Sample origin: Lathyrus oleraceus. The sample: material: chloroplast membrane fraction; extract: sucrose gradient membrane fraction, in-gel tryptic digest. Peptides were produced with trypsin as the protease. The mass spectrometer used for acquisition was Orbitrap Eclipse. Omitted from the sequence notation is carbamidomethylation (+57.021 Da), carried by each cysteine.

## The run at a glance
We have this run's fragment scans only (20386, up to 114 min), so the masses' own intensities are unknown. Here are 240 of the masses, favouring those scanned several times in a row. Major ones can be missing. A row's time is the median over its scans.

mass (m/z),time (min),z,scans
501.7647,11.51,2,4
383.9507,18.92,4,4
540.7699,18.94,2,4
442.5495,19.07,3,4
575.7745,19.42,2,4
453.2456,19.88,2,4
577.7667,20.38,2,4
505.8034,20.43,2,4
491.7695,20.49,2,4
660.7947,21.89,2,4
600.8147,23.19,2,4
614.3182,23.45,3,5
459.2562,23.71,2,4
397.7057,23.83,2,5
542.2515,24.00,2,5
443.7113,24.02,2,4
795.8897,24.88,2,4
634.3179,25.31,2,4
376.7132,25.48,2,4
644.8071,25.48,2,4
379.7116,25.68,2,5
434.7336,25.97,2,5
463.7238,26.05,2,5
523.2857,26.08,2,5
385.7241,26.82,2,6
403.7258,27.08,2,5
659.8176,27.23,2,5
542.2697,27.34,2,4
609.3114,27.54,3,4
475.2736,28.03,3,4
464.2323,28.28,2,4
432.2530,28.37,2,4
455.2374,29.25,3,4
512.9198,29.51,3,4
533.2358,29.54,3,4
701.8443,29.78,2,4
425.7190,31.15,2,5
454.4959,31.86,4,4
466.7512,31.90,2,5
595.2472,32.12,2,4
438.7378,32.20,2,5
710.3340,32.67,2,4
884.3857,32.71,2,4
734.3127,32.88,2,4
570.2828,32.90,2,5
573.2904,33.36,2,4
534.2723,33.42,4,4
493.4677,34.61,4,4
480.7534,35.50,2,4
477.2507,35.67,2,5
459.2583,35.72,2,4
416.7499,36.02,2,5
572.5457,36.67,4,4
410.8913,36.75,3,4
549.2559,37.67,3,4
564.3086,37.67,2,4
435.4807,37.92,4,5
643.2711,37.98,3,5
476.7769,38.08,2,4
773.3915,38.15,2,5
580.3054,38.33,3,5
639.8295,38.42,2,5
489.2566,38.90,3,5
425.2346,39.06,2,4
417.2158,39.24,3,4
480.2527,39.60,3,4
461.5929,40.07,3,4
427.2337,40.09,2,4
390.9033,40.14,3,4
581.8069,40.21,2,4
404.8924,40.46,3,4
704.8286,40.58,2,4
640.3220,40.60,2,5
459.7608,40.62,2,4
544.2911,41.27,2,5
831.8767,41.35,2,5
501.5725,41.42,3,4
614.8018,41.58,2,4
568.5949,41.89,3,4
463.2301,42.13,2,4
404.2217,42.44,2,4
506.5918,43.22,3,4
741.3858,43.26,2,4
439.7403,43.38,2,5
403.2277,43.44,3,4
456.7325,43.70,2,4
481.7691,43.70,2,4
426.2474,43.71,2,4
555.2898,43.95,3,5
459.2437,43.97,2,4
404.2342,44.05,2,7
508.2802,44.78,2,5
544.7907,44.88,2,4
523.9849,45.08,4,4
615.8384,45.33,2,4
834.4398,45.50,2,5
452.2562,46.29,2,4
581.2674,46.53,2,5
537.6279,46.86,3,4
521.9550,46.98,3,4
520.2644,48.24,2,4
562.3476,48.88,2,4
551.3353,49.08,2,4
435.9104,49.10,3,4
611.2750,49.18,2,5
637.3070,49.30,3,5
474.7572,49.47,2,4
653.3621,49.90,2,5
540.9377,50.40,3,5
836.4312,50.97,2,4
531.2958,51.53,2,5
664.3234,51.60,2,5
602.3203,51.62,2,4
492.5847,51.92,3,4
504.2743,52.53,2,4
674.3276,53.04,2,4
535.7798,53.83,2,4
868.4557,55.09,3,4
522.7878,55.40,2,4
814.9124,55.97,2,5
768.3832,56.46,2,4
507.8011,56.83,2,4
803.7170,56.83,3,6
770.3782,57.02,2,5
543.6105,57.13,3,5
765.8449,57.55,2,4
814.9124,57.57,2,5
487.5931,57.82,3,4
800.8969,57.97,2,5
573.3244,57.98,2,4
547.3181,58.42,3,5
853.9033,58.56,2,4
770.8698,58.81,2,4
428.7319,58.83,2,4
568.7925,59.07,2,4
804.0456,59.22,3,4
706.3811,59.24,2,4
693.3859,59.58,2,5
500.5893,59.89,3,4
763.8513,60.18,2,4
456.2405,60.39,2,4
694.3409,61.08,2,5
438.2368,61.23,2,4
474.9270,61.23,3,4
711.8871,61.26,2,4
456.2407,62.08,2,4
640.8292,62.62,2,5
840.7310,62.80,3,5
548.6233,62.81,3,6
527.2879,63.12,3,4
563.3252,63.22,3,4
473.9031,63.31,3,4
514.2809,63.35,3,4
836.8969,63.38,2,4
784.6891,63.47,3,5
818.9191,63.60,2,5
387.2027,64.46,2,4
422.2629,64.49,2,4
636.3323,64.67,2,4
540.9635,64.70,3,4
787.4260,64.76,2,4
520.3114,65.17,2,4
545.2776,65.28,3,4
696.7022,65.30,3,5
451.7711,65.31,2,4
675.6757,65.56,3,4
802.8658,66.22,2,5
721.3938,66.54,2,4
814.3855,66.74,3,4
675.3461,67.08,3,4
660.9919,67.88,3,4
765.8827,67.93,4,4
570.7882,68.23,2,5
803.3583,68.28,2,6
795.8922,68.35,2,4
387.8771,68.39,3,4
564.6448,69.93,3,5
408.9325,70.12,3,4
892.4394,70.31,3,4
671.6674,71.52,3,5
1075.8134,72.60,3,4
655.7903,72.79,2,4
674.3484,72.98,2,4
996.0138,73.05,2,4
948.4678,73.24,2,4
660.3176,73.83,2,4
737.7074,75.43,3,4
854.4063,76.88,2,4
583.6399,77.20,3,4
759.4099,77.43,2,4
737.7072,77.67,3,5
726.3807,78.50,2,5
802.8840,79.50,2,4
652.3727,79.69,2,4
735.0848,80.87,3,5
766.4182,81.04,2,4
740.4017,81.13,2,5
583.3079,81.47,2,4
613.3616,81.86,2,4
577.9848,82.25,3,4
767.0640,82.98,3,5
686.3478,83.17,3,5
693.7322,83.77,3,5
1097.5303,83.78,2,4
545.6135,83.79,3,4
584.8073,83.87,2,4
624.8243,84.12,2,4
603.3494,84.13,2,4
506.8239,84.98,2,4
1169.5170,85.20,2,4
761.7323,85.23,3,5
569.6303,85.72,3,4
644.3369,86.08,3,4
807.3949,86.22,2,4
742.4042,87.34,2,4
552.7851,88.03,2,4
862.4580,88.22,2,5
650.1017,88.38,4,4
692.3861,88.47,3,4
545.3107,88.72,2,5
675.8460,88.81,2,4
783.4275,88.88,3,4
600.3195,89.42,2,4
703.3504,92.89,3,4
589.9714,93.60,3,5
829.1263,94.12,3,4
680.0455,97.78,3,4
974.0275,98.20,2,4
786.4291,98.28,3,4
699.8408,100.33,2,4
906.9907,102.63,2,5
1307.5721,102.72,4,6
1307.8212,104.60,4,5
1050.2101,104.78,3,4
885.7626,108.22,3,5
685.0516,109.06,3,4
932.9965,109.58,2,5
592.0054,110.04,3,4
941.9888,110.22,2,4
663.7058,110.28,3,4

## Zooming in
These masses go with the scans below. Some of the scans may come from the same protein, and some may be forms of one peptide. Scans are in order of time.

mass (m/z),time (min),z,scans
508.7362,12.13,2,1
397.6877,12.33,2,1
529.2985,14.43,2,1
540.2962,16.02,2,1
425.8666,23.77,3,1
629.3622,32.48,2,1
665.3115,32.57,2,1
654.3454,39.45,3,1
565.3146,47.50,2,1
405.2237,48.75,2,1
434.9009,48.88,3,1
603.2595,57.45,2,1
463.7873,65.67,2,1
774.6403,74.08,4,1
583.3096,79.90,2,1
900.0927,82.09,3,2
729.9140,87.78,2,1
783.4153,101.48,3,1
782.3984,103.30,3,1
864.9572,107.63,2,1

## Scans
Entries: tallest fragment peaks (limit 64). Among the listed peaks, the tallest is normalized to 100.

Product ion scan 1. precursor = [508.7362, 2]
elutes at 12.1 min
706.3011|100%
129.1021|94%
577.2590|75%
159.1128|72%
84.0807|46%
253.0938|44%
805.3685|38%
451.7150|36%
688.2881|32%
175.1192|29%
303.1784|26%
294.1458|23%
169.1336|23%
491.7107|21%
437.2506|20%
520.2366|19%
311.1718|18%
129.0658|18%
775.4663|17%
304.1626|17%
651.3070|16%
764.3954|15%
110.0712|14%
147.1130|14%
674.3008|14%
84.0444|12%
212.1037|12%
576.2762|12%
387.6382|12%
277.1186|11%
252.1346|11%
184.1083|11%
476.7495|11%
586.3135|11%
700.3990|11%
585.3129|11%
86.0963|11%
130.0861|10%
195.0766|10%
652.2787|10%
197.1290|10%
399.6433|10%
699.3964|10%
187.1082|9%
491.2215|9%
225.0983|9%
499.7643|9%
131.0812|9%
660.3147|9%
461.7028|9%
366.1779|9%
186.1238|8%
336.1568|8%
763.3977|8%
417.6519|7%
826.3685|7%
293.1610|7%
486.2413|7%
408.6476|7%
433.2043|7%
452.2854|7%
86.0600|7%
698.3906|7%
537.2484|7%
Assigned peaks:
175.1192 → y1 +R
304.1626 → y2 +E
433.2043 → y3 +E
520.2366 → y4 +S
577.2590 → y5 +G
706.3011 → y6 +E
805.3685 → y7 +V
451.7150 → y8 2+ +P
212.1037 → b2 +NP
311.1718 → b3 +V
688.2881 → y6-H2O
195.0766 → b2-NH3
293.1610 → b3-H2O
294.1458 → b3-NH3
184.1083 → a2
84.0444 → immonium E-H2O
ID: NPVEGSEER - 0.99
Source protein: glucose-6-phosphate 1-epimerase (KIW84_024598, A0A9D4YKK9)

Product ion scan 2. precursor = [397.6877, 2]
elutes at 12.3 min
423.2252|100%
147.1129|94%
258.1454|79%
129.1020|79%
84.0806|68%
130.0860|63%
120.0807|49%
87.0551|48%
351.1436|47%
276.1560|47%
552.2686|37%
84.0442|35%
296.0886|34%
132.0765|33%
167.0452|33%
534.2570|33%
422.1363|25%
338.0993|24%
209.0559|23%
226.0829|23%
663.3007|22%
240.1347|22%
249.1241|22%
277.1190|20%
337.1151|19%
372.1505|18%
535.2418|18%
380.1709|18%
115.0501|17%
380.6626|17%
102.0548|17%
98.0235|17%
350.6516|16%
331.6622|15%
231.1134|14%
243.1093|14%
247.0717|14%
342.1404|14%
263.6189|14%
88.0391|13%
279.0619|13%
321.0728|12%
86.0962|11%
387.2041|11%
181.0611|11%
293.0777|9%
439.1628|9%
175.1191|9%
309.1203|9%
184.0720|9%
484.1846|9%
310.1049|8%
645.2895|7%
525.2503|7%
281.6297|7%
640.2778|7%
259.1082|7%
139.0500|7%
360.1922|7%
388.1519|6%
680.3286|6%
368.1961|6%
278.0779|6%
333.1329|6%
Assigned peaks: no ion series assigned
ID: no reliable match

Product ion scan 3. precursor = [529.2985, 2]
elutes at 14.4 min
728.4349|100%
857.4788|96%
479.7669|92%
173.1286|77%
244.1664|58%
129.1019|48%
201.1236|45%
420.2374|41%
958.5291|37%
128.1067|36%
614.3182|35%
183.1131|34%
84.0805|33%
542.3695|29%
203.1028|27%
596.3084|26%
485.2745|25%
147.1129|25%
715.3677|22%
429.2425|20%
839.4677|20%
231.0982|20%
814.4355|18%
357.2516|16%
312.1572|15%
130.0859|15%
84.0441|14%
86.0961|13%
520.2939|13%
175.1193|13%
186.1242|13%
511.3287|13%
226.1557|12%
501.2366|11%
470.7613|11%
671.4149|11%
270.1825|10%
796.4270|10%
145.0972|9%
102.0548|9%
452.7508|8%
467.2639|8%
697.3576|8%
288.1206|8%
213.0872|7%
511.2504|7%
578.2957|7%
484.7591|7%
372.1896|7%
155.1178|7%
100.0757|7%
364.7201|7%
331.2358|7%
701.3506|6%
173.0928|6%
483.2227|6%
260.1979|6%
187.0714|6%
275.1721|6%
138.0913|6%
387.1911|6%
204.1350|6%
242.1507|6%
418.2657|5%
Assigned peaks:
147.1129 → y1 +K
244.1664 → y2 +P
357.2516 → y3 +L
542.3695 → y5 +GK
671.4149 → y6 +E
728.4349 → y7 +G
364.7201 → y7 2+
857.4788 → y8 +E
429.2425 → y8 2+
958.5291 → y9 +T
479.7669 → y9 2+
201.1236 → b2 +VT
387.1911 → b4 +EG
701.3506 → b7 +EGK
814.4355 → b8 +L
129.1019 → y1-H2O
130.0859 → y1-NH3
226.1557 → y2-H2O
839.4677 → y8-H2O
420.2374 → y8-H2O 2+
470.7613 → y9-H2O 2+
183.1131 → b2-H2O
312.1572 → b3-H2O
796.4270 → b8-H2O
173.1286 → a2
520.2939 → precursor-H2O 2+
186.1242 → int(GK)
187.0714 → int(EG)
203.1028 → int(TE-CO)
213.0872 → int(TE-H2O)
231.0982 → int(TE)
288.1206 → int(TEG)
372.1896 → int(GEGK)
84.0441 → immonium E-H2O
84.0805 → immonium K-NH3
86.0961 → immonium L/I
102.0548 → immonium E
ID: VTEGEGKLPK - 0.99
Source protein: glucose-6-phosphate 1-epimerase (KIW84_024598, A0A9D4YKK9)

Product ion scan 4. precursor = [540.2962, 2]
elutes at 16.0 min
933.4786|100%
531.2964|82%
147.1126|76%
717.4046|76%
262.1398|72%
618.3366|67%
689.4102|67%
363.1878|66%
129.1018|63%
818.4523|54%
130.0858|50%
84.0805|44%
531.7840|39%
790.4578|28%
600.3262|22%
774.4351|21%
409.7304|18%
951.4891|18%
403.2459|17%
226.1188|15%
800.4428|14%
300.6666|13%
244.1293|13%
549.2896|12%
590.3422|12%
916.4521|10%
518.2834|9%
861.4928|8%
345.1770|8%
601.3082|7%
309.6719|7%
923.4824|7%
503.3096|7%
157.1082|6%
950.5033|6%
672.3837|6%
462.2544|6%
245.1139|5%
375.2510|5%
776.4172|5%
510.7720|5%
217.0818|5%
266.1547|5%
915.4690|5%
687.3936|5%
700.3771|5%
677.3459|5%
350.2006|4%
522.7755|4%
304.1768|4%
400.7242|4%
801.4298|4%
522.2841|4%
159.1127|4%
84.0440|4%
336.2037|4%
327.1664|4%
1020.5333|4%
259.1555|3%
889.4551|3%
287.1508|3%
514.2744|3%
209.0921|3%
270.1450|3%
Assigned peaks:
147.1126 → y1 +K
262.1398 → y2 +D
363.1878 → y3 +T
462.2544 → y4 +V
549.2896 → y5 +S
677.3459 → y6 +Q
776.4172 → y7 +V
923.4824 → y8 +F
304.1768 → b2 +RF
403.2459 → b3 +V
266.1547 → b4 2+ +Q
618.3366 → b5 +S
309.6719 → b5 2+
717.4046 → b6 +V
818.4523 → b7 +T
409.7304 → b7 2+
933.4786 → b8 +D
129.1018 → y1-H2O
130.0858 → y1-NH3
244.1293 → y2-H2O
245.1139 → y2-NH3
345.1770 → y3-H2O
287.1508 → b2-NH3
514.2744 → b4-NH3
600.3262 → b5-H2O
601.3082 → b5-NH3
300.6666 → b5-H2O 2+
700.3771 → b6-NH3
350.2006 → b6-H2O 2+
800.4428 → b7-H2O
801.4298 → b7-NH3
400.7242 → b7-H2O 2+
915.4690 → b8-H2O
916.4521 → b8-NH3
375.2510 → a3
590.3422 → a5
689.4102 → a6
790.4578 → a7
531.7840 → precursor-NH3 2+
217.0818 → int(TD)
84.0440 → immonium Q-NH3
84.0805 → immonium K-NH3
ID: RFVQSVTDK - 0.99
Source protein: signal-recognition-particle GTPase (KIW84_031312, A0A9D4XQV9)

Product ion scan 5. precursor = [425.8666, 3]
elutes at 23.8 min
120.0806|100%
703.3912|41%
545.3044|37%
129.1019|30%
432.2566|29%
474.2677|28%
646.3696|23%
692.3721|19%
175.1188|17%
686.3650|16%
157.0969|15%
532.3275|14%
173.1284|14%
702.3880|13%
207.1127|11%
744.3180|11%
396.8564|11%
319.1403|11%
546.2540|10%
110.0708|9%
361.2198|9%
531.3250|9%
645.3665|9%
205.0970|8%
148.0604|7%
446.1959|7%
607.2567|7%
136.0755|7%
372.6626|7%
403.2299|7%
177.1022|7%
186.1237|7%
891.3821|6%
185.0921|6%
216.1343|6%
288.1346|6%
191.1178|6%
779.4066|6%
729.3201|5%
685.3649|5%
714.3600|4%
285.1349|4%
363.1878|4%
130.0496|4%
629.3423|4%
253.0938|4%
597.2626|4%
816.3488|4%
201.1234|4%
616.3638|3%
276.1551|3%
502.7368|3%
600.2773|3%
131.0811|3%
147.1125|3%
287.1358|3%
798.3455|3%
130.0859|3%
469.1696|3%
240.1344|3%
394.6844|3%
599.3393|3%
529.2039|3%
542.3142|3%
Assigned peaks:
148.0604 → y1 +E
276.1551 → y2 +K
363.1878 → y3 +S
607.2567 → y5 +DE
744.3180 → y6 +H
372.6626 → y6 2+
891.3821 → y7 +F
446.1959 → y7 2+
502.7368 → y8 2+ +L
546.2540 → y9 2+ +S
396.8564 → y10 3+ +P
185.0921 → b2 +SP
130.0496 → y1-H2O
157.0969 → a2
469.1696 → int(HDES)
529.2039 → int(FHDE)
110.0708 → immonium H
120.0806 → immonium F
ID: SPSLFHDESKE - 0.99
Source protein: Uncharacterized protein (KIW84_034573, A0A9D4Y346)
Looks chimeric with: FGNVASVR (2+, m/z 425.23): y1 175.1188, b2 205.0970, b3 319.1403, y3 361.2198, y4 432.2566, y5 531.3250, y6 645.3665, y7 702.3880

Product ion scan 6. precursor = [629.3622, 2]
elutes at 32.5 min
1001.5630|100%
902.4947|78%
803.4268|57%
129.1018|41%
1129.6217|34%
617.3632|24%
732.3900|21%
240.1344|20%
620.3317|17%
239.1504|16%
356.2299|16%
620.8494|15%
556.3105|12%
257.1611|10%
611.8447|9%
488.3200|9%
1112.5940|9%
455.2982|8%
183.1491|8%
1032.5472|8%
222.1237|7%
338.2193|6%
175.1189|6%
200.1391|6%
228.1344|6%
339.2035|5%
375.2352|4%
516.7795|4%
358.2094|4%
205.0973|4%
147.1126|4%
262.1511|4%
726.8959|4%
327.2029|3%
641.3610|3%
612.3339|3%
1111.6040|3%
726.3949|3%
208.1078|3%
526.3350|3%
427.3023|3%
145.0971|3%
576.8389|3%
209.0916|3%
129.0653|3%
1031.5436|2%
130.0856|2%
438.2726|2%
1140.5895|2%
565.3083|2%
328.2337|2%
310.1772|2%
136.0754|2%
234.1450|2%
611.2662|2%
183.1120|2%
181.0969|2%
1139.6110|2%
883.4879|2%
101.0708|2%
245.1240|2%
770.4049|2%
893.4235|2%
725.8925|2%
Assigned peaks:
175.1189 → y1 +R
262.1511 → y2 +S
375.2352 → y3 +I
488.3200 → y4 +I
617.3632 → y5 +E
732.3900 → y6 +D
803.4268 → y7 +A
902.4947 → y8 +V
1001.5630 → y9 +V
1129.6217 → y10 +Q
257.1611 → b2 +KQ
356.2299 → b3 +V
455.2982 → b4 +V
526.3350 → b5 +A
641.3610 → b6 +D
770.4049 → b7 +E
883.4879 → b8 +I
245.1240 → y2-NH3
358.2094 → y3-NH3
1111.6040 → y10-H2O
1112.5940 → y10-NH3
556.3105 → y10-H2O 2+
239.1504 → b2-H2O
240.1344 → b2-NH3
338.2193 → b3-H2O
339.2035 → b3-NH3
438.2726 → b4-NH3
328.2337 → a3
427.3023 → a4
620.8494 → precursor-NH3 2+
200.1391 → int(QV-CO)
228.1344 → int(QV)
327.2029 → int(QVV)
101.0708 → immonium Q
ID: KQVVADEIISR - 0.99
Source protein: prolycopene isomerase (KIW84_062501, A0A9D4W8L5)

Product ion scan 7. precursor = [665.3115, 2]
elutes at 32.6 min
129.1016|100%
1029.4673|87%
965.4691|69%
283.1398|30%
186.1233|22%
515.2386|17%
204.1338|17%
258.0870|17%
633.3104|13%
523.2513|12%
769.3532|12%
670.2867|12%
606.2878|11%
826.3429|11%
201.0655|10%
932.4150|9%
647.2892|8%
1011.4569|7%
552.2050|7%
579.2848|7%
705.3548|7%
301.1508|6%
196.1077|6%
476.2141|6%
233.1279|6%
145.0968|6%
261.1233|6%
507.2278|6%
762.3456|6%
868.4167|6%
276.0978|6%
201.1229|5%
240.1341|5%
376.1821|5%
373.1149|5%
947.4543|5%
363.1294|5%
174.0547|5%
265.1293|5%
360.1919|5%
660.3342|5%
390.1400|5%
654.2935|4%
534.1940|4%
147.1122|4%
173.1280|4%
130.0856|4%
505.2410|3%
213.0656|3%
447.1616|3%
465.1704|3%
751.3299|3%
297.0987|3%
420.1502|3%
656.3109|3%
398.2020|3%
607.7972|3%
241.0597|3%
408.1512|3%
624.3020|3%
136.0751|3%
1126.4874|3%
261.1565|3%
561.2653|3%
Assigned peaks:
147.1122 → y1 +K
204.1338 → y2 +G
376.1821 → y4 +GD
523.2513 → y5 +F
670.2867 → y6 +M[Oxidation]
769.3532 → y7 +V
932.4150 → y8 +Y
1029.4673 → y9 +P
515.2386 → y9 2+
579.2848 → y10 2+ +K
607.7972 → y11 2+ +G
301.1508 → b3 +DGK
398.2020 → b4 +P
561.2653 → b5 +Y
660.3342 → b6 +V
1011.4569 → b9 +M[Oxidation]FG
1126.4874 → b10 +D
129.1016 → y1-H2O
130.0856 → y1-NH3
186.1233 → y2-H2O
505.2410 → y5-H2O
606.2878 → y6-CH4SO
705.3548 → y7-CH4SO
868.4167 → y8-CH4SO
965.4691 → y9-CH4SO
283.1398 → b3-H2O
947.4543 → b9-CH4SO
633.3104 → precursor-CH4SO 2+
656.3109 → precursor-H2O 2+
360.1919 → int(PYV)
507.2278 → int(PYVM[Oxidation])
654.2935 → int(PYVM[Oxidation]F)
136.0751 → immonium Y
ID: DGKPYVM[Oxidation]FGDGK - 0.99
Source protein: Divinyl chlorophyllide a 8-vinyl-reductase, chloroplastic (KIW84_015046, A0A9D5H074)

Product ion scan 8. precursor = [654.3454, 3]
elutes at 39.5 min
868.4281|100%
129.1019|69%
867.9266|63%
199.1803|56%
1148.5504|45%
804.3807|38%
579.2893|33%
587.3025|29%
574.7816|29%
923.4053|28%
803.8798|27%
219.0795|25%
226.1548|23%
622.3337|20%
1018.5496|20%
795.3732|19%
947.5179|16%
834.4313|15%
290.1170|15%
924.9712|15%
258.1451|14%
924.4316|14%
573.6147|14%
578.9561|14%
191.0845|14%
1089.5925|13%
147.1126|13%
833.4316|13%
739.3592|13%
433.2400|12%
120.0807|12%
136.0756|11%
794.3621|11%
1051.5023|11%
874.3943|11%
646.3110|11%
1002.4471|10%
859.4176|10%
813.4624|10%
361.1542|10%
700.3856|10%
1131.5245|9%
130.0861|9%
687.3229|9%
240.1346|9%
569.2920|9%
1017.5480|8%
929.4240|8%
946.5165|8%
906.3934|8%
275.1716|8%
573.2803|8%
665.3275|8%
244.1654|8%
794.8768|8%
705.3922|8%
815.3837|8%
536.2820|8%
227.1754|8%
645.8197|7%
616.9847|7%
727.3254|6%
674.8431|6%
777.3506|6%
Assigned peaks:
147.1126 → y1 +K
275.1716 → y2 +Q
536.2820 → y4 +NF
665.3275 → y5 +E
794.3621 → y6 +E
923.4053 → y7 +E
1051.5023 → y8 +K
1148.5504 → y9 +P
574.7816 → y9 2+
674.8431 → y11 2+ +SL
739.3592 → y12 2+ +E
803.8798 → y13 2+ +E
867.9266 → y14 2+ +K
578.9561 → y14 3+
227.1754 → b2 +LI
700.3856 → b6
813.4624 → b7 +L
129.1019 → y1-H2O
130.0861 → y1-NH3
258.1451 → y2-NH3
777.3506 → y6-NH3
906.3934 → y7-NH3
1131.5245 → y9-NH3
794.8768 → y13-H2O 2+
795.3732 → y13-NH3 2+
859.4176 → y14-NH3 2+
199.1803 → a2
226.1548 → int(PK)
727.3254 → int(PKEEEN)
120.0807 → immonium F
804.3807 → y13 2+ isotope
868.4281 → y14 2+ isotope
ID: LIKEESLPKEEENFQK - 0.99
Source protein: prolycopene isomerase (KIW84_062501, A0A9D4W8L5)
Looks chimeric with: M[Oxidation]AAAIETAVTQGK (2+, m/z 653.84): b2 219.0795, b3 290.1170, b4 361.1542, y4 433.2400, y8 833.4316, y9 946.5165, y10 1017.5480

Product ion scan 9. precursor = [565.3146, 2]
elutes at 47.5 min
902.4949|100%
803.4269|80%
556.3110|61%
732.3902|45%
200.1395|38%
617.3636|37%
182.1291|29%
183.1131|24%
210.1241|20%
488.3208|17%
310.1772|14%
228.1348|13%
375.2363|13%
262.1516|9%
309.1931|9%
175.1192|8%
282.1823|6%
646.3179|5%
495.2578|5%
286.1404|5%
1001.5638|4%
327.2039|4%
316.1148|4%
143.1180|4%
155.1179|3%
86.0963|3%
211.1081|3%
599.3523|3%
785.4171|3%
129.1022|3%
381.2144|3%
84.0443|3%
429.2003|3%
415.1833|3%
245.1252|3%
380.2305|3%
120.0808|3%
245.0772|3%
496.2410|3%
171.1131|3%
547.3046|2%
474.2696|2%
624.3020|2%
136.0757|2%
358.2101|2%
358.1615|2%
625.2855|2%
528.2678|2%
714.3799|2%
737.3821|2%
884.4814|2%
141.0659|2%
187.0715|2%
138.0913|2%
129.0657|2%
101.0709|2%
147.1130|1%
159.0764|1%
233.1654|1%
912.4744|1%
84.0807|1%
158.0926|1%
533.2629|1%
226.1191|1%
Relative to scan 6, the neutral mass is about 128.10 Da lighter. Shared peaks include that scan's y2, y3, y4, y5, y6, y7, y8 and y9. Shifted by that mass: that scan's b3 to 228.1348 (b2 here), b4 to 327.2039 (b3 here).
Assigned peaks:
175.1192 → y1 +R
262.1516 → y2 +S
375.2363 → y3 +I
488.3208 → y4 +I
617.3636 → y5 +E
732.3902 → y6 +D
803.4269 → y7 +A
902.4949 → y8 +V
1001.5638 → y9 +V
228.1348 → b2 +QV
327.2039 → b3 +V
158.0926 → y1-NH3
245.1252 → y2-NH3
358.2101 → y3-NH3
599.3523 → y5-H2O
714.3799 → y6-H2O
785.4171 → y7-H2O
884.4814 → y8-H2O
210.1241 → b2-H2O
211.1081 → b2-NH3
309.1931 → b3-H2O
310.1772 → b3-NH3
380.2305 → b4-H2O
381.2144 → b4-NH3
495.2578 → b5-H2O
496.2410 → b5-NH3
624.3020 → b6-H2O
625.2855 → b6-NH3
737.3821 → b7-H2O
101.0709 → a1
200.1395 → a2
556.3110 → precursor-H2O 2+
143.1180 → int(VA-CO)
159.0764 → int(AD-CO)
171.1131 → int(VA)
187.0715 → int(AD)
245.0772 → int(DE)
286.1404 → int(VAD)
316.1148 → int(ADE)
358.1615 → int(DEI)
415.1833 → int(VADE)
429.2003 → int(ADEI)
84.0443 → immonium E-H2O
86.0963 → immonium L/I
ID: QVVADEIISR - 0.99
Source protein: prolycopene isomerase (KIW84_062501, A0A9D4W8L5)

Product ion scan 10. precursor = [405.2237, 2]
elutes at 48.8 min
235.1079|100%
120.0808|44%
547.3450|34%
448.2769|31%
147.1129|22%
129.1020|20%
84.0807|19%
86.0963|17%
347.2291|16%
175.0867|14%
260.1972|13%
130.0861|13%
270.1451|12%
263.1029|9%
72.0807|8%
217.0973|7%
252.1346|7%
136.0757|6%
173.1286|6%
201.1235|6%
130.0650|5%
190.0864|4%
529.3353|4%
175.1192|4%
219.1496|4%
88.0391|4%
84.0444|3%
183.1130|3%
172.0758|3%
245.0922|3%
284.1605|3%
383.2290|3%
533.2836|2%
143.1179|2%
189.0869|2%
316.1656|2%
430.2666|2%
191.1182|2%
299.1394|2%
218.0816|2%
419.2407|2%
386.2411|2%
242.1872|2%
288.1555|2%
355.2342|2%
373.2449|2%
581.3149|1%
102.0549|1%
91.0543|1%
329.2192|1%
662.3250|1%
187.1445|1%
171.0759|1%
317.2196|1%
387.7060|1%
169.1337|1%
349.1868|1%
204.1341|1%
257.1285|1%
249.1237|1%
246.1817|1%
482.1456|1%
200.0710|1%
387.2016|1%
Assigned peaks:
147.1129 → y1 +K
260.1972 → y2 +L
347.2291 → y3 +S
448.2769 → y4 +T
547.3450 → y5 +V
263.1029 → b2 +DF
129.1020 → y1-H2O
130.0861 → y1-NH3
242.1872 → y2-H2O
329.2192 → y3-H2O
430.2666 → y4-H2O
529.3353 → y5-H2O
245.0922 → b2-H2O
88.0391 → a1
235.1079 → a2
171.0759 → int(TS-H2O)
173.1286 → int(VT-CO)
183.1130 → int(VT-H2O)
189.0869 → int(TS)
201.1235 → int(VT)
270.1451 → int(VTS-H2O)
288.1555 → int(VTS)
72.0807 → immonium V
84.0807 → immonium K-NH3
86.0963 → immonium L/I
120.0808 → immonium F
ID: DFVTSLK - 0.99
Source protein: Uncharacterized protein (KIW84_034573, A0A9D4Y346)

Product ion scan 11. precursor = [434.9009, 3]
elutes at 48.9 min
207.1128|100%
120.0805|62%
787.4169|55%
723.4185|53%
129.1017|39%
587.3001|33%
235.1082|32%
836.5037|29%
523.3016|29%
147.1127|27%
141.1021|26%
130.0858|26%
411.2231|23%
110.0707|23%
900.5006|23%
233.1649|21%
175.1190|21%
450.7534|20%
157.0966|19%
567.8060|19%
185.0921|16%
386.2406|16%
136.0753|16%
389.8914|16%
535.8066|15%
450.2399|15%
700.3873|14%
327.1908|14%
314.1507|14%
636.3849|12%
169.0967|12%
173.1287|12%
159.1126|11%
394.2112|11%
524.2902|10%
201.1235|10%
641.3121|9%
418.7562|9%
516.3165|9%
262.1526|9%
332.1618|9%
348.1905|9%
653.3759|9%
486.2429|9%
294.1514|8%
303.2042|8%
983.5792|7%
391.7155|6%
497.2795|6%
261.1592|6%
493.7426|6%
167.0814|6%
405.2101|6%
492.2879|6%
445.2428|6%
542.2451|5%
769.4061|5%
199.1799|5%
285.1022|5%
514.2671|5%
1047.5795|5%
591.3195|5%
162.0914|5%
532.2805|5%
Assigned peaks:
147.1127 → y1 +K
303.2042 → y3 +GV
450.2399 → y4 +M[Oxidation]
587.3001 → y5 +H
294.1514 → y5 2+
700.3873 → y6 +I
787.4169 → y7 +S
394.2112 → y7 2+
900.5006 → y8 +L
450.7534 → y8 2+
1047.5795 → y9 +F
524.2902 → y9 2+
567.8060 → y10 2+ +S
411.2231 → y11 3+ +P
169.0967 → b2 +AP
129.1017 → y1-H2O
130.0858 → y1-NH3
386.2406 → y4-CH4SO
523.3016 → y5-CH4SO
262.1526 → y5-CH4SO 2+
636.3849 → y6-CH4SO
723.4185 → y7-CH4SO
769.4061 → y7-H2O
836.5037 → y8-CH4SO
418.7562 → y8-CH4SO 2+
492.2879 → y9-CH4SO 2+
535.8066 → y10-CH4SO 2+
141.1021 → a2
314.1507 → int(PSF-H2O)
332.1618 → int(PSF)
348.1905 → int(SFL)
532.2805 → int(PSFLS)
110.0707 → immonium H
120.0805 → immonium F
ID: APSFLSIHM[Oxidation]GVK - 0.99
Source protein: prolycopene isomerase (KIW84_062501, A0A9D4W8L5)

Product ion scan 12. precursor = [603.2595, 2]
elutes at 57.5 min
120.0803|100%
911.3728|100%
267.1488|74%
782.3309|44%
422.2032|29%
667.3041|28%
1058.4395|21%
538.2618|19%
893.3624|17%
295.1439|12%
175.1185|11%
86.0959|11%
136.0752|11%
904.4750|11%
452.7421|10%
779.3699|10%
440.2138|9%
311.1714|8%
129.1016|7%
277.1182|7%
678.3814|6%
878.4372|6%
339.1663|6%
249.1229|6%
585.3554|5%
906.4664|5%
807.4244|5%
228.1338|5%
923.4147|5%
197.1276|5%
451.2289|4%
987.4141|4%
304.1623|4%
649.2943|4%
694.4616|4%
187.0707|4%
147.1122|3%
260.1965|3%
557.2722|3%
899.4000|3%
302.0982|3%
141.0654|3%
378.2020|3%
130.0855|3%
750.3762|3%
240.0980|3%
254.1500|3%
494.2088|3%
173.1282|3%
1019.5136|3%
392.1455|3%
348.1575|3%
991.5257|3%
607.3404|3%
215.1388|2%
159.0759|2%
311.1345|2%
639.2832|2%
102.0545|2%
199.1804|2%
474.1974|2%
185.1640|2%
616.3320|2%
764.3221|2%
Assigned peaks:
175.1185 → y1 +R
304.1623 → y2 +E
451.2289 → y3 +F
538.2618 → y4 +S
667.3041 → y5 +E
782.3309 → y6 +D
911.3728 → y7 +E
1058.4395 → y8 +F
295.1439 → b2 +FF
649.2943 → y5-H2O
764.3221 → y6-H2O
893.3624 → y7-H2O
267.1488 → a2
249.1229 → int(FE-CO)
277.1182 → int(FE)
392.1455 → int(FED)
102.0545 → immonium E
120.0803 → immonium F
ID: FFEDESFER - 0.99
Source protein: Ribosome-binding factor A (KIW84_050104, A0A9D4WGJ5)

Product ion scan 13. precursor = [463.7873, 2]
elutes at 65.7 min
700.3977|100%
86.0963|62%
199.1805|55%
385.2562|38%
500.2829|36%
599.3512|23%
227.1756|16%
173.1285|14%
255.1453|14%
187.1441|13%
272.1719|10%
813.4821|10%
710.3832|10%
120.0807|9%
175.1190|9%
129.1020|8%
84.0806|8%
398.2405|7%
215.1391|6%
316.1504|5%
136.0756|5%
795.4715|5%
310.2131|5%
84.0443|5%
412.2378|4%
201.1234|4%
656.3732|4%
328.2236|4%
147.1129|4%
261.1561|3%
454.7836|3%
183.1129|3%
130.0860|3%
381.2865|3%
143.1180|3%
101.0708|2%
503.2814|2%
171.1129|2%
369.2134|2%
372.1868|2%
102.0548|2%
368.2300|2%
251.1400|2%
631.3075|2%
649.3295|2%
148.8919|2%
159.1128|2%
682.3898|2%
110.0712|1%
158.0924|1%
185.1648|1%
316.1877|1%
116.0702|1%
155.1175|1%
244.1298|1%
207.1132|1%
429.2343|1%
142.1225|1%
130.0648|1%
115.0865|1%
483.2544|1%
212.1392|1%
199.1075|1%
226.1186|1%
Assigned peaks:
175.1190 → y1 +R
272.1719 → y2 +P
385.2562 → y3 +L
500.2829 → y4 +D
599.3512 → y5 +V
700.3977 → y6 +T
813.4821 → y7 +L
227.1756 → b2 +LL
328.2236 → b3 +T
158.0924 → y1-NH3
255.1453 → y2-NH3
368.2300 → y3-NH3
483.2544 → y4-NH3
682.3898 → y6-H2O
795.4715 → y7-H2O
398.2405 → y7-H2O 2+
310.2131 → b3-H2O
199.1805 → a2
454.7836 → precursor-H2O 2+
173.1285 → int(TV-CO)
183.1129 → int(TV-H2O)
187.1441 → int(LT-CO)
201.1234 → int(TV)
215.1391 → int(LT)
316.1504 → int(TVD)
429.2343 → int(LTVD)
86.0963 → immonium L/I
ID: LLTVDLPR - 0.99
Source protein: Uncharacterized protein (KIW84_073991, A0A9D4VRH8)

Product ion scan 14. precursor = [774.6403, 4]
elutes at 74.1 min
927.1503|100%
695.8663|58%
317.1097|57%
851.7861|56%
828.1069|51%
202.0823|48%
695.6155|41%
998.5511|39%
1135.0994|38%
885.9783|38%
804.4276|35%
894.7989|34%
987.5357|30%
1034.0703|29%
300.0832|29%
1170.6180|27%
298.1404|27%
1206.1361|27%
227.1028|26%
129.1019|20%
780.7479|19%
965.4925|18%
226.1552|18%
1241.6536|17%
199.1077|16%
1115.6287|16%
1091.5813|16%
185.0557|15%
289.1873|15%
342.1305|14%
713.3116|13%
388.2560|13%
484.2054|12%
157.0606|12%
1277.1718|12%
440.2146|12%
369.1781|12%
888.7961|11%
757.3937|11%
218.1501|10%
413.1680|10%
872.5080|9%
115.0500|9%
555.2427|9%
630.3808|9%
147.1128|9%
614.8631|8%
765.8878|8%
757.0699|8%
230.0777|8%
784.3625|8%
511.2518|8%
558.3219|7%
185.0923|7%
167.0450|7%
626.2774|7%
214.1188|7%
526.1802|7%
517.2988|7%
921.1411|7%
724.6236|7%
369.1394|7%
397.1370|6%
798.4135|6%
Assigned peaks:
147.1128 → y1 +K
218.1501 → y2 +A
289.1873 → y3 +A
388.2560 → y4 +V
517.2988 → y5 +E
630.3808 → y6 +I
872.5080 → y8 +EI
987.5357 → y9 +D
1115.6287 → y10 +K
558.3219 → y10 2+
614.8631 → y11 2+ +L
885.9783 → y16 2+
998.5511 → y18 2+ +PK
1034.0703 → y19 2+ +A
1091.5813 → y20 2+ +D
1135.0994 → y21 2+ +S
757.0699 → y21 3+
1170.6180 → y22 2+ +A
780.7479 → y22 3+
1206.1361 → y23 2+ +A
804.4276 → y23 3+
1241.6536 → y24 2+ +A
828.1069 → y24 3+
1277.1718 → y25 2+ +A
851.7861 → y25 3+
894.7989 → y26 3+ +E
927.1503 → y27 3+ +P
695.6155 → y27 4+
965.4925 → y28 3+ +D
202.0823 → b2 +SN
317.1097 → b3 +D
129.1019 → y1-H2O
185.0557 → b2-NH3
300.0832 → b3-NH3
397.1370 → b4-NH3
526.1802 → b5-NH3
199.1077 → int(PT)
214.1188 → int(AAA)
226.1552 → int(PK)
227.1028 → int(PE)
230.0777 → int(ND)
298.1404 → int(PEA)
342.1305 → int(DPE)
369.1781 → int(PEAA)
413.1680 → int(DPEA)
440.2146 → int(PEAAA)
511.2518 → int(PEAAAA)
695.8663 → y27 4+ isotope
ID: SNDPEAAAASDAPKPTSQELKDEIIEVAAK - 0.99
Source protein: Magnesium-chelatase subunit ChlD, chloroplastic (CHLD, O22437)

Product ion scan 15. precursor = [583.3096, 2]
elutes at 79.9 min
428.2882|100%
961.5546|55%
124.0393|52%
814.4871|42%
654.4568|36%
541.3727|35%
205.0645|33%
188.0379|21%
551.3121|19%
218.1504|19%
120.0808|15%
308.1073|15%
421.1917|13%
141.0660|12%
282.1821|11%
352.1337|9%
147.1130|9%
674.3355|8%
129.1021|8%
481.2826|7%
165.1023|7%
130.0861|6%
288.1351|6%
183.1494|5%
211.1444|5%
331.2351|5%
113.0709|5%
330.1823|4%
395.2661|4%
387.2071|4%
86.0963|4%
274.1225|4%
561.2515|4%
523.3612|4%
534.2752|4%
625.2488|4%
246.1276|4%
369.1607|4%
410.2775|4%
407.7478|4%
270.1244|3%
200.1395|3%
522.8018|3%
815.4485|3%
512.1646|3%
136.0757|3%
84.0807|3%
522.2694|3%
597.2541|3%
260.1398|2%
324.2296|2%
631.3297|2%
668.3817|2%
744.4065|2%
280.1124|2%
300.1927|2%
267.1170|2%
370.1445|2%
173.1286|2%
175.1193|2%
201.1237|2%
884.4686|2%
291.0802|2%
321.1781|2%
Assigned peaks:
147.1130 → y1 +K
218.1504 → y2 +A
331.2351 → y3 +L
428.2882 → y4 +P
541.3727 → y5 +L
654.4568 → y6 +I
814.4871 → y7 +C
407.7478 → y7 2+
961.5546 → y8 +F
481.2826 → y8 2+
205.0645 → b2 +GM[Oxidation]
352.1337 → b3 +F
512.1646 → b4 +C
625.2488 → b5 +I
129.1021 → y1-H2O
130.0861 → y1-NH3
200.1395 → y2-H2O
201.1237 → y2-NH3
410.2775 → y4-H2O
141.0660 → b2-CH4SO
288.1351 → b3-CH4SO
561.2515 → b5-CH4SO
674.3355 → b6-CH4SO
884.4686 → b8-CH4SO
597.2541 → a5
551.3121 → precursor-CH4SO 2+
183.1494 → int(LP-CO)
211.1444 → int(LP)
246.1276 → int(CI-CO)
274.1225 → int(CI)
280.1124 → int(FC-CO)
282.1821 → int(PLA)
308.1073 → int(FC)
324.2296 → int(ILP)
387.2071 → int(CIL)
395.2661 → int(LPLA)
421.1917 → int(FCI)
534.2752 → int(FCIL)
84.0807 → immonium K-NH3
86.0963 → immonium L/I
120.0808 → immonium F
ID: GM[Oxidation]FCILPLAK - 0.99
Source protein: Uncharacterized protein (KIW84_034573, A0A9D4Y346)

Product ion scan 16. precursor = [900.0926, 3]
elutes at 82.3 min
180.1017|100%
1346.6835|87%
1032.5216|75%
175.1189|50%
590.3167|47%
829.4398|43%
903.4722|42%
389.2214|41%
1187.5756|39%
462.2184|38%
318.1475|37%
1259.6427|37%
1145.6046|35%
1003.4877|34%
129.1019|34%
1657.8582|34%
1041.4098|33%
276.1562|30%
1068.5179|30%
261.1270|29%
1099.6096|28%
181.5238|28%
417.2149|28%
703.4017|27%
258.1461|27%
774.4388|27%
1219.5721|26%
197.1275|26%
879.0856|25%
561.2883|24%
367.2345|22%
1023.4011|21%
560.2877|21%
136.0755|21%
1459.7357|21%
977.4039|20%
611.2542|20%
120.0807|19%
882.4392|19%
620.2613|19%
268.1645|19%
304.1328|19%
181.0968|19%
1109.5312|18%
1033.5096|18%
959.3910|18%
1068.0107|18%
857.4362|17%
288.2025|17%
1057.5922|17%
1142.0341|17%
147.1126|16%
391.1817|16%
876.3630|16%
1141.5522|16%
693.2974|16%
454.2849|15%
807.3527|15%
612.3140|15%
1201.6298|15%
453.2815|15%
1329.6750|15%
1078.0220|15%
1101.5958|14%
Assigned peaks:
147.1126 → y1 +K
276.1562 → y2 +E
391.1817 → y3 +D
462.2184 → y4 +A
590.3167 → y5 +K
703.4017 → y6 +L
774.4388 → y7 +A
903.4722 → y8 +E
1032.5216 → y9 +E
1145.6046 → y10 +L
1259.6427 → y11 +N
1346.6835 → y12 +S
1459.7357 → y13 +L
1657.8582 → y15 +PT
829.4398 → y15 2+
1141.5522 → y21 2+
1219.5721 → y23 2+ +GV
261.1270 → b2 +LM[Oxidation]
318.1475 → b3 +G
417.2149 → b4 +V
1041.4098 → b10
129.1019 → y1-H2O
258.1461 → y2-H2O
1329.6750 → y12-NH3
197.1275 → b2-CH4SO
977.4039 → b10-CH4SO
1023.4011 → b10-H2O
389.2214 → a4
304.1328 → int(M[Oxidation]GV)
ID: LM[Oxidation]GVM[Dioxidation]EGGSMPTLSNLEEALKADEK - 0.40; LM[Oxidation]GVMEGGSM[Dioxidation]PTLSNLEEALKADEK - 0.40; LMGVM[Dioxidation]EGGSM[Oxidation]PTLSNLEEALKADEK - 0.05
Source protein: signal-recognition-particle GTPase (KIW84_031312, A0A9D4XQV9)

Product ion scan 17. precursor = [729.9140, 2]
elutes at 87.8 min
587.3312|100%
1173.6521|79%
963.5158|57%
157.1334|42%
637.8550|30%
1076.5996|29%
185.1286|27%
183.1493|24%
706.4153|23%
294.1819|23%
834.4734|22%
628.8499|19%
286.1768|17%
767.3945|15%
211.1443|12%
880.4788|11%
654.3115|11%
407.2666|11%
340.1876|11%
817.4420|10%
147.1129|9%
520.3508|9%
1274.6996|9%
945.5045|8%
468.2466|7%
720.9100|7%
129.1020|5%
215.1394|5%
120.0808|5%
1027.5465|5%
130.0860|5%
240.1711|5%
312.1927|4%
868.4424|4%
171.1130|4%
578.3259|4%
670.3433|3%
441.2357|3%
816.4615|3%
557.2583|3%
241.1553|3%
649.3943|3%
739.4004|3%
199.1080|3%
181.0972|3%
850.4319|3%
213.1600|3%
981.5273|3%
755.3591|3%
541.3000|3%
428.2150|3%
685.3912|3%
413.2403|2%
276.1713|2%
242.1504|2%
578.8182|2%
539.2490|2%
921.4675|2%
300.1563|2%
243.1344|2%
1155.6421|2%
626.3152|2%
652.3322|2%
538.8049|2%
Assigned peaks:
147.1129 → y1 +K
294.1819 → y2 +F
407.2666 → y3 +L
520.3508 → y4 +I
649.3943 → y5 +E
706.4153 → y6 +G
834.4734 → y7 +Q
963.5158 → y8 +E
1076.5996 → y9 +L
538.8049 → y9 2+
1173.6521 → y10 +P
587.3312 → y10 2+
1274.6996 → y11 +T
637.8550 → y11 2+
185.1286 → b2 +AL
286.1768 → b3 +T
129.1020 → y1-H2O
130.0860 → y1-NH3
276.1713 → y2-H2O
816.4615 → y7-H2O
817.4420 → y7-NH3
945.5045 → y8-H2O
1155.6421 → y10-H2O
578.3259 → y10-H2O 2+
578.8182 → y10-NH3 2+
628.8499 → y11-H2O 2+
685.3912 → y12-H2O 2+
921.4675 → b9-H2O
157.1334 → a2
720.9100 → precursor-H2O 2+
171.1130 → int(TP-CO)
181.0972 → int(TP-H2O)
183.1493 → int(PL-CO)
199.1080 → int(TP)
211.1443 → int(PL)
215.1394 → int(LT)
243.1344 → int(LE)
300.1563 → int(GEI)
312.1927 → int(LTP)
340.1876 → int(PLE)
413.2403 → int(GEIL)
428.2150 → int(LEQG)
441.2357 → int(TPLE)
468.2466 → int(PLEQ)
654.3115 → int(PLEQGE)
120.0808 → immonium F
ID: ALTPLEQGEILFK - 0.99
Source protein: Divinyl chlorophyllide a 8-vinyl-reductase, chloroplastic (KIW84_015046, A0A9D5H074)

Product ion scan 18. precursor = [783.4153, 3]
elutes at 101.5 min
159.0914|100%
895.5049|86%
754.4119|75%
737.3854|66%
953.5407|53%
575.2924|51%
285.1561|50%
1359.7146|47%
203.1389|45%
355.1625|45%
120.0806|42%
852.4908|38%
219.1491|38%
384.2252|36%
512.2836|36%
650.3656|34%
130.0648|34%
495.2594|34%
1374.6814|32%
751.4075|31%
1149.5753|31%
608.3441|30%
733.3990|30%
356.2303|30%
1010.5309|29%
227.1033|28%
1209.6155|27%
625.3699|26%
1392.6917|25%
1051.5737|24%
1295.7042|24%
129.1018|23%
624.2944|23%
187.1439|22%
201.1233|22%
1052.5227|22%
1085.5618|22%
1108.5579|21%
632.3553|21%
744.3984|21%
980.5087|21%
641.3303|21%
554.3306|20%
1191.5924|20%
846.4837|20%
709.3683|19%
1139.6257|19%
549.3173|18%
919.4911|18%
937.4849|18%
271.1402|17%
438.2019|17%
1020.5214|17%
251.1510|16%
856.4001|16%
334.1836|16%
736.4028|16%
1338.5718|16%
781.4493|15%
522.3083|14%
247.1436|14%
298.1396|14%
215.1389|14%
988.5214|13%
Assigned peaks:
203.1389 → y2 +IA
554.3306 → y5 +HLT
781.4493 → y7 +VQ
852.4908 → y8 +A
953.5407 → y9 +T
1139.6257 → y10 +W
285.1561 → b3 +IGN
384.2252 → b4 +V
512.2836 → b5 +Q
625.3699 → b6 +L
754.4119 → b7 +E
980.5087 → b9 +PE
1108.5579 → b10 +Q
1209.6155 → b11 +T
495.2594 → b5-NH3
608.3441 → b6-NH3
736.4028 → b7-H2O
737.3854 → b7-NH3
1191.5924 → b11-H2O
356.2303 → a4
271.1402 → int(GNV)
355.1625 → int(PEQ)
159.0914 → immonium W
ID: IGNVQLEPEQTWTAVQHLTIA - 0.99
Source protein: glucose-6-phosphate 1-epimerase (KIW84_024598, A0A9D4YKK9)

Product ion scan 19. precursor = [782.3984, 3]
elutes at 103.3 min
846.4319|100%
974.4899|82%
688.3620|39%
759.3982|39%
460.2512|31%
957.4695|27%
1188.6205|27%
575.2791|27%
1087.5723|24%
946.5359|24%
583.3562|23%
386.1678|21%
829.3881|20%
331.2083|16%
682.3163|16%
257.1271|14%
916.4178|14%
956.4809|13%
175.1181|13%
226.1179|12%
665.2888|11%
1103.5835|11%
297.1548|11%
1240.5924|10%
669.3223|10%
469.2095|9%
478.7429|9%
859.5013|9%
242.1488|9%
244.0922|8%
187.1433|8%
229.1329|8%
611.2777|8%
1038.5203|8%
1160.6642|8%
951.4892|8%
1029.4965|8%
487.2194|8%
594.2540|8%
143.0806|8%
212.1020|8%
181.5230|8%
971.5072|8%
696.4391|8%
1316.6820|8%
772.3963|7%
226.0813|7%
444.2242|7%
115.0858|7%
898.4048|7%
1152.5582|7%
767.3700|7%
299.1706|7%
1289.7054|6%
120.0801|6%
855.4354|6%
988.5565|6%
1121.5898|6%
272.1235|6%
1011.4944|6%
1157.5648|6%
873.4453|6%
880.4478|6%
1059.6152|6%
Assigned peaks:
175.1181 → y1 +R
331.2083 → y3 +GV
460.2512 → y4 +E
575.2791 → y5 +D
688.3620 → y6 +L
759.3982 → y7 +A
846.4319 → y8 +S
974.4899 → y9 +Q
1087.5723 → y10 +L
1188.6205 → y11 +T
1316.6820 → y12 +Q
143.0806 → b2 +AA
272.1235 → b3 +E
386.1678 → b4 +N
611.2777 → b6 +PQ
682.3163 → b7 +A
829.3881 → b8 +F
916.4178 → b9 +S
1029.4965 → b10 +L
1157.5648 → b11 +Q
956.4809 → y9-H2O
957.4695 → y9-NH3
478.7429 → y9-H2O 2+
971.5072 → y18-H2O 2+
594.2540 → b6-NH3
665.2888 → b7-NH3
898.4048 → b9-H2O
1011.4944 → b10-H2O
1240.5924 → b12-H2O
115.0858 → a2
212.1020 → int(NP)
226.0813 → int(EN-H2O)
226.1179 → int(PQ)
242.1488 → int(LQ)
244.0922 → int(EN)
297.1548 → int(PQA)
444.2242 → int(PQAF)
120.0801 → immonium F
ID: AAENPQAFSLQTLQSALDEGVR - 0.99
Source protein: Uncharacterized protein (KIW84_034573, A0A9D4Y346)

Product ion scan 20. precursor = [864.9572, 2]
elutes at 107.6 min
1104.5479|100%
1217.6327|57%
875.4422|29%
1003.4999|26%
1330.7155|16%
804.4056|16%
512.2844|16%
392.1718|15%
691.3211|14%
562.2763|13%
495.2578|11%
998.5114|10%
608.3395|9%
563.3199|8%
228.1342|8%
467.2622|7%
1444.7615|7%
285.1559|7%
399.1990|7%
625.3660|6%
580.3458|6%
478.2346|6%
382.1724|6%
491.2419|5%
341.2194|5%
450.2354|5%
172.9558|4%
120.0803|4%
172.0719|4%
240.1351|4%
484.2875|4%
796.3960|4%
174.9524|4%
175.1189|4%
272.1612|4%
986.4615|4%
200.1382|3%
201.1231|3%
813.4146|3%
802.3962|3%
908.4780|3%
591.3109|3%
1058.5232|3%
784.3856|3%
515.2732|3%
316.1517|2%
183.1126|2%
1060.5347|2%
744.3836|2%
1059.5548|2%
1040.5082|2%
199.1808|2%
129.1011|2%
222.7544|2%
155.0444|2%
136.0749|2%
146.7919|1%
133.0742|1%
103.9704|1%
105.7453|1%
Assigned peaks:
175.1189 → y1 +R
392.1718 → y3 +GC
491.2419 → y4 +V
562.2763 → y5 +A
691.3211 → y6 +E
804.4056 → y7 +L
875.4422 → y8 +A
1003.4999 → y9 +Q
1104.5479 → y10 +T
1217.6327 → y11 +I
1330.7155 → y12 +L
1444.7615 → y13 +N
172.0719 → b2 +GN
285.1559 → b3 +L
399.1990 → b4 +N
512.2844 → b5 +L
625.3660 → b6 +I
155.0444 → b2-NH3
382.1724 → b4-NH3
495.2578 → b5-NH3
608.3395 → b6-NH3
908.4780 → b9-NH3
484.2875 → a5
200.1382 → int(NL-CO)
228.1342 → int(NL)
341.2194 → int(LNL)
ID: GNLNLITQALEAVGCR - 0.99
Source protein: prolycopene isomerase (KIW84_062501, A0A9D4W8L5)

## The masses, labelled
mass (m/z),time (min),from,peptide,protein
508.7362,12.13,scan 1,NPVEGSEER,glucose-6-phosphate 1-epimerase (A0A9D4YKK9)
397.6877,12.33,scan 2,no label,-
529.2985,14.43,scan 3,VTEGEGKLPK,glucose-6-phosphate 1-epimerase (A0A9D4YKK9)
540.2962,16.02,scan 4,RFVQSVTDK,signal-recognition-particle GTPase (A0A9D4XQV9)
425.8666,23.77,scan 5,SPSLFHDESKE,Uncharacterized protein (A0A9D4Y346)
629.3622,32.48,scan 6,KQVVADEIISR,prolycopene isomerase (A0A9D4W8L5)
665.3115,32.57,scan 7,DGKPYVM[Oxidation]FGDGK,"Divinyl chlorophyllide a 8-vinyl-reductase, chloroplastic (A0A9D5H074)"
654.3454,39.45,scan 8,LIKEESLPKEEENFQK,prolycopene isomerase (A0A9D4W8L5)
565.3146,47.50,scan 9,QVVADEIISR,prolycopene isomerase (A0A9D4W8L5)
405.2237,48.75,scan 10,DFVTSLK,Uncharacterized protein (A0A9D4Y346)
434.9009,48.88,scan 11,APSFLSIHM[Oxidation]GVK,prolycopene isomerase (A0A9D4W8L5)
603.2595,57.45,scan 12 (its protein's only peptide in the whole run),FFEDESFER,Ribosome-binding factor A (A0A9D4WGJ5) (rests on one peptide)
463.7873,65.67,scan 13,LLTVDLPR,Uncharacterized protein (A0A9D4VRH8)
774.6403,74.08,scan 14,SNDPEAAAASDAPKPTSQELKDEIIEVAAK,CHLD
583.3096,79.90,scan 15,GM[Oxidation]FCILPLAK,Uncharacterized protein (A0A9D4Y346)
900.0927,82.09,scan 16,LM[Oxidation]GVM[Dioxidation]EGGSMPTLSNLEEALKADEK (site uncertain),signal-recognition-particle GTPase (A0A9D4XQV9)
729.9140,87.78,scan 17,ALTPLEQGEILFK,"Divinyl chlorophyllide a 8-vinyl-reductase, chloroplastic (A0A9D5H074)"
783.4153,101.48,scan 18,IGNVQLEPEQTWTAVQHLTIA,glucose-6-phosphate 1-epimerase (A0A9D4YKK9)
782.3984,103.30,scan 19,AAENPQAFSLQTLQSALDEGVR,Uncharacterized protein (A0A9D4Y346)
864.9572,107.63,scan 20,GNLNLITQALEAVGCR,prolycopene isomerase (A0A9D4W8L5)

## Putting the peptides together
- Scans 1, 3 and 18: 3 peptides of glucose-6-phosphate 1-epimerase (KIW84_024598, A0A9D4YKK9). These scans cover residues 42-51, 219-227 and 291-311 of its 311 residues.
- Scans 4 and 16: 2 peptides of signal-recognition-particle GTPase (KIW84_031312, A0A9D4XQV9). These scans cover residues 121-129 and 500-524 of its 561 residues.
- Scans 5, 10, 15 and 19: 4 peptides of Uncharacterized protein (KIW84_034573, A0A9D4Y346). These scans cover residues 46-55, 75-103 and 115-125 of its 125 residues.
- Scans 6, 8, 9, 11 and 20: 5 peptides of prolycopene isomerase (KIW84_062501, A0A9D4W8L5). These scans cover residues 172-187, 400-415, 420-431 and 503-513 of its 627 residues.
- Scans 7 and 17: 2 peptides of Divinyl chlorophyllide a 8-vinyl-reductase, chloroplastic (KIW84_015046, A0A9D5H074). These scans cover residues 308-319 and 357-369 of its 477 residues.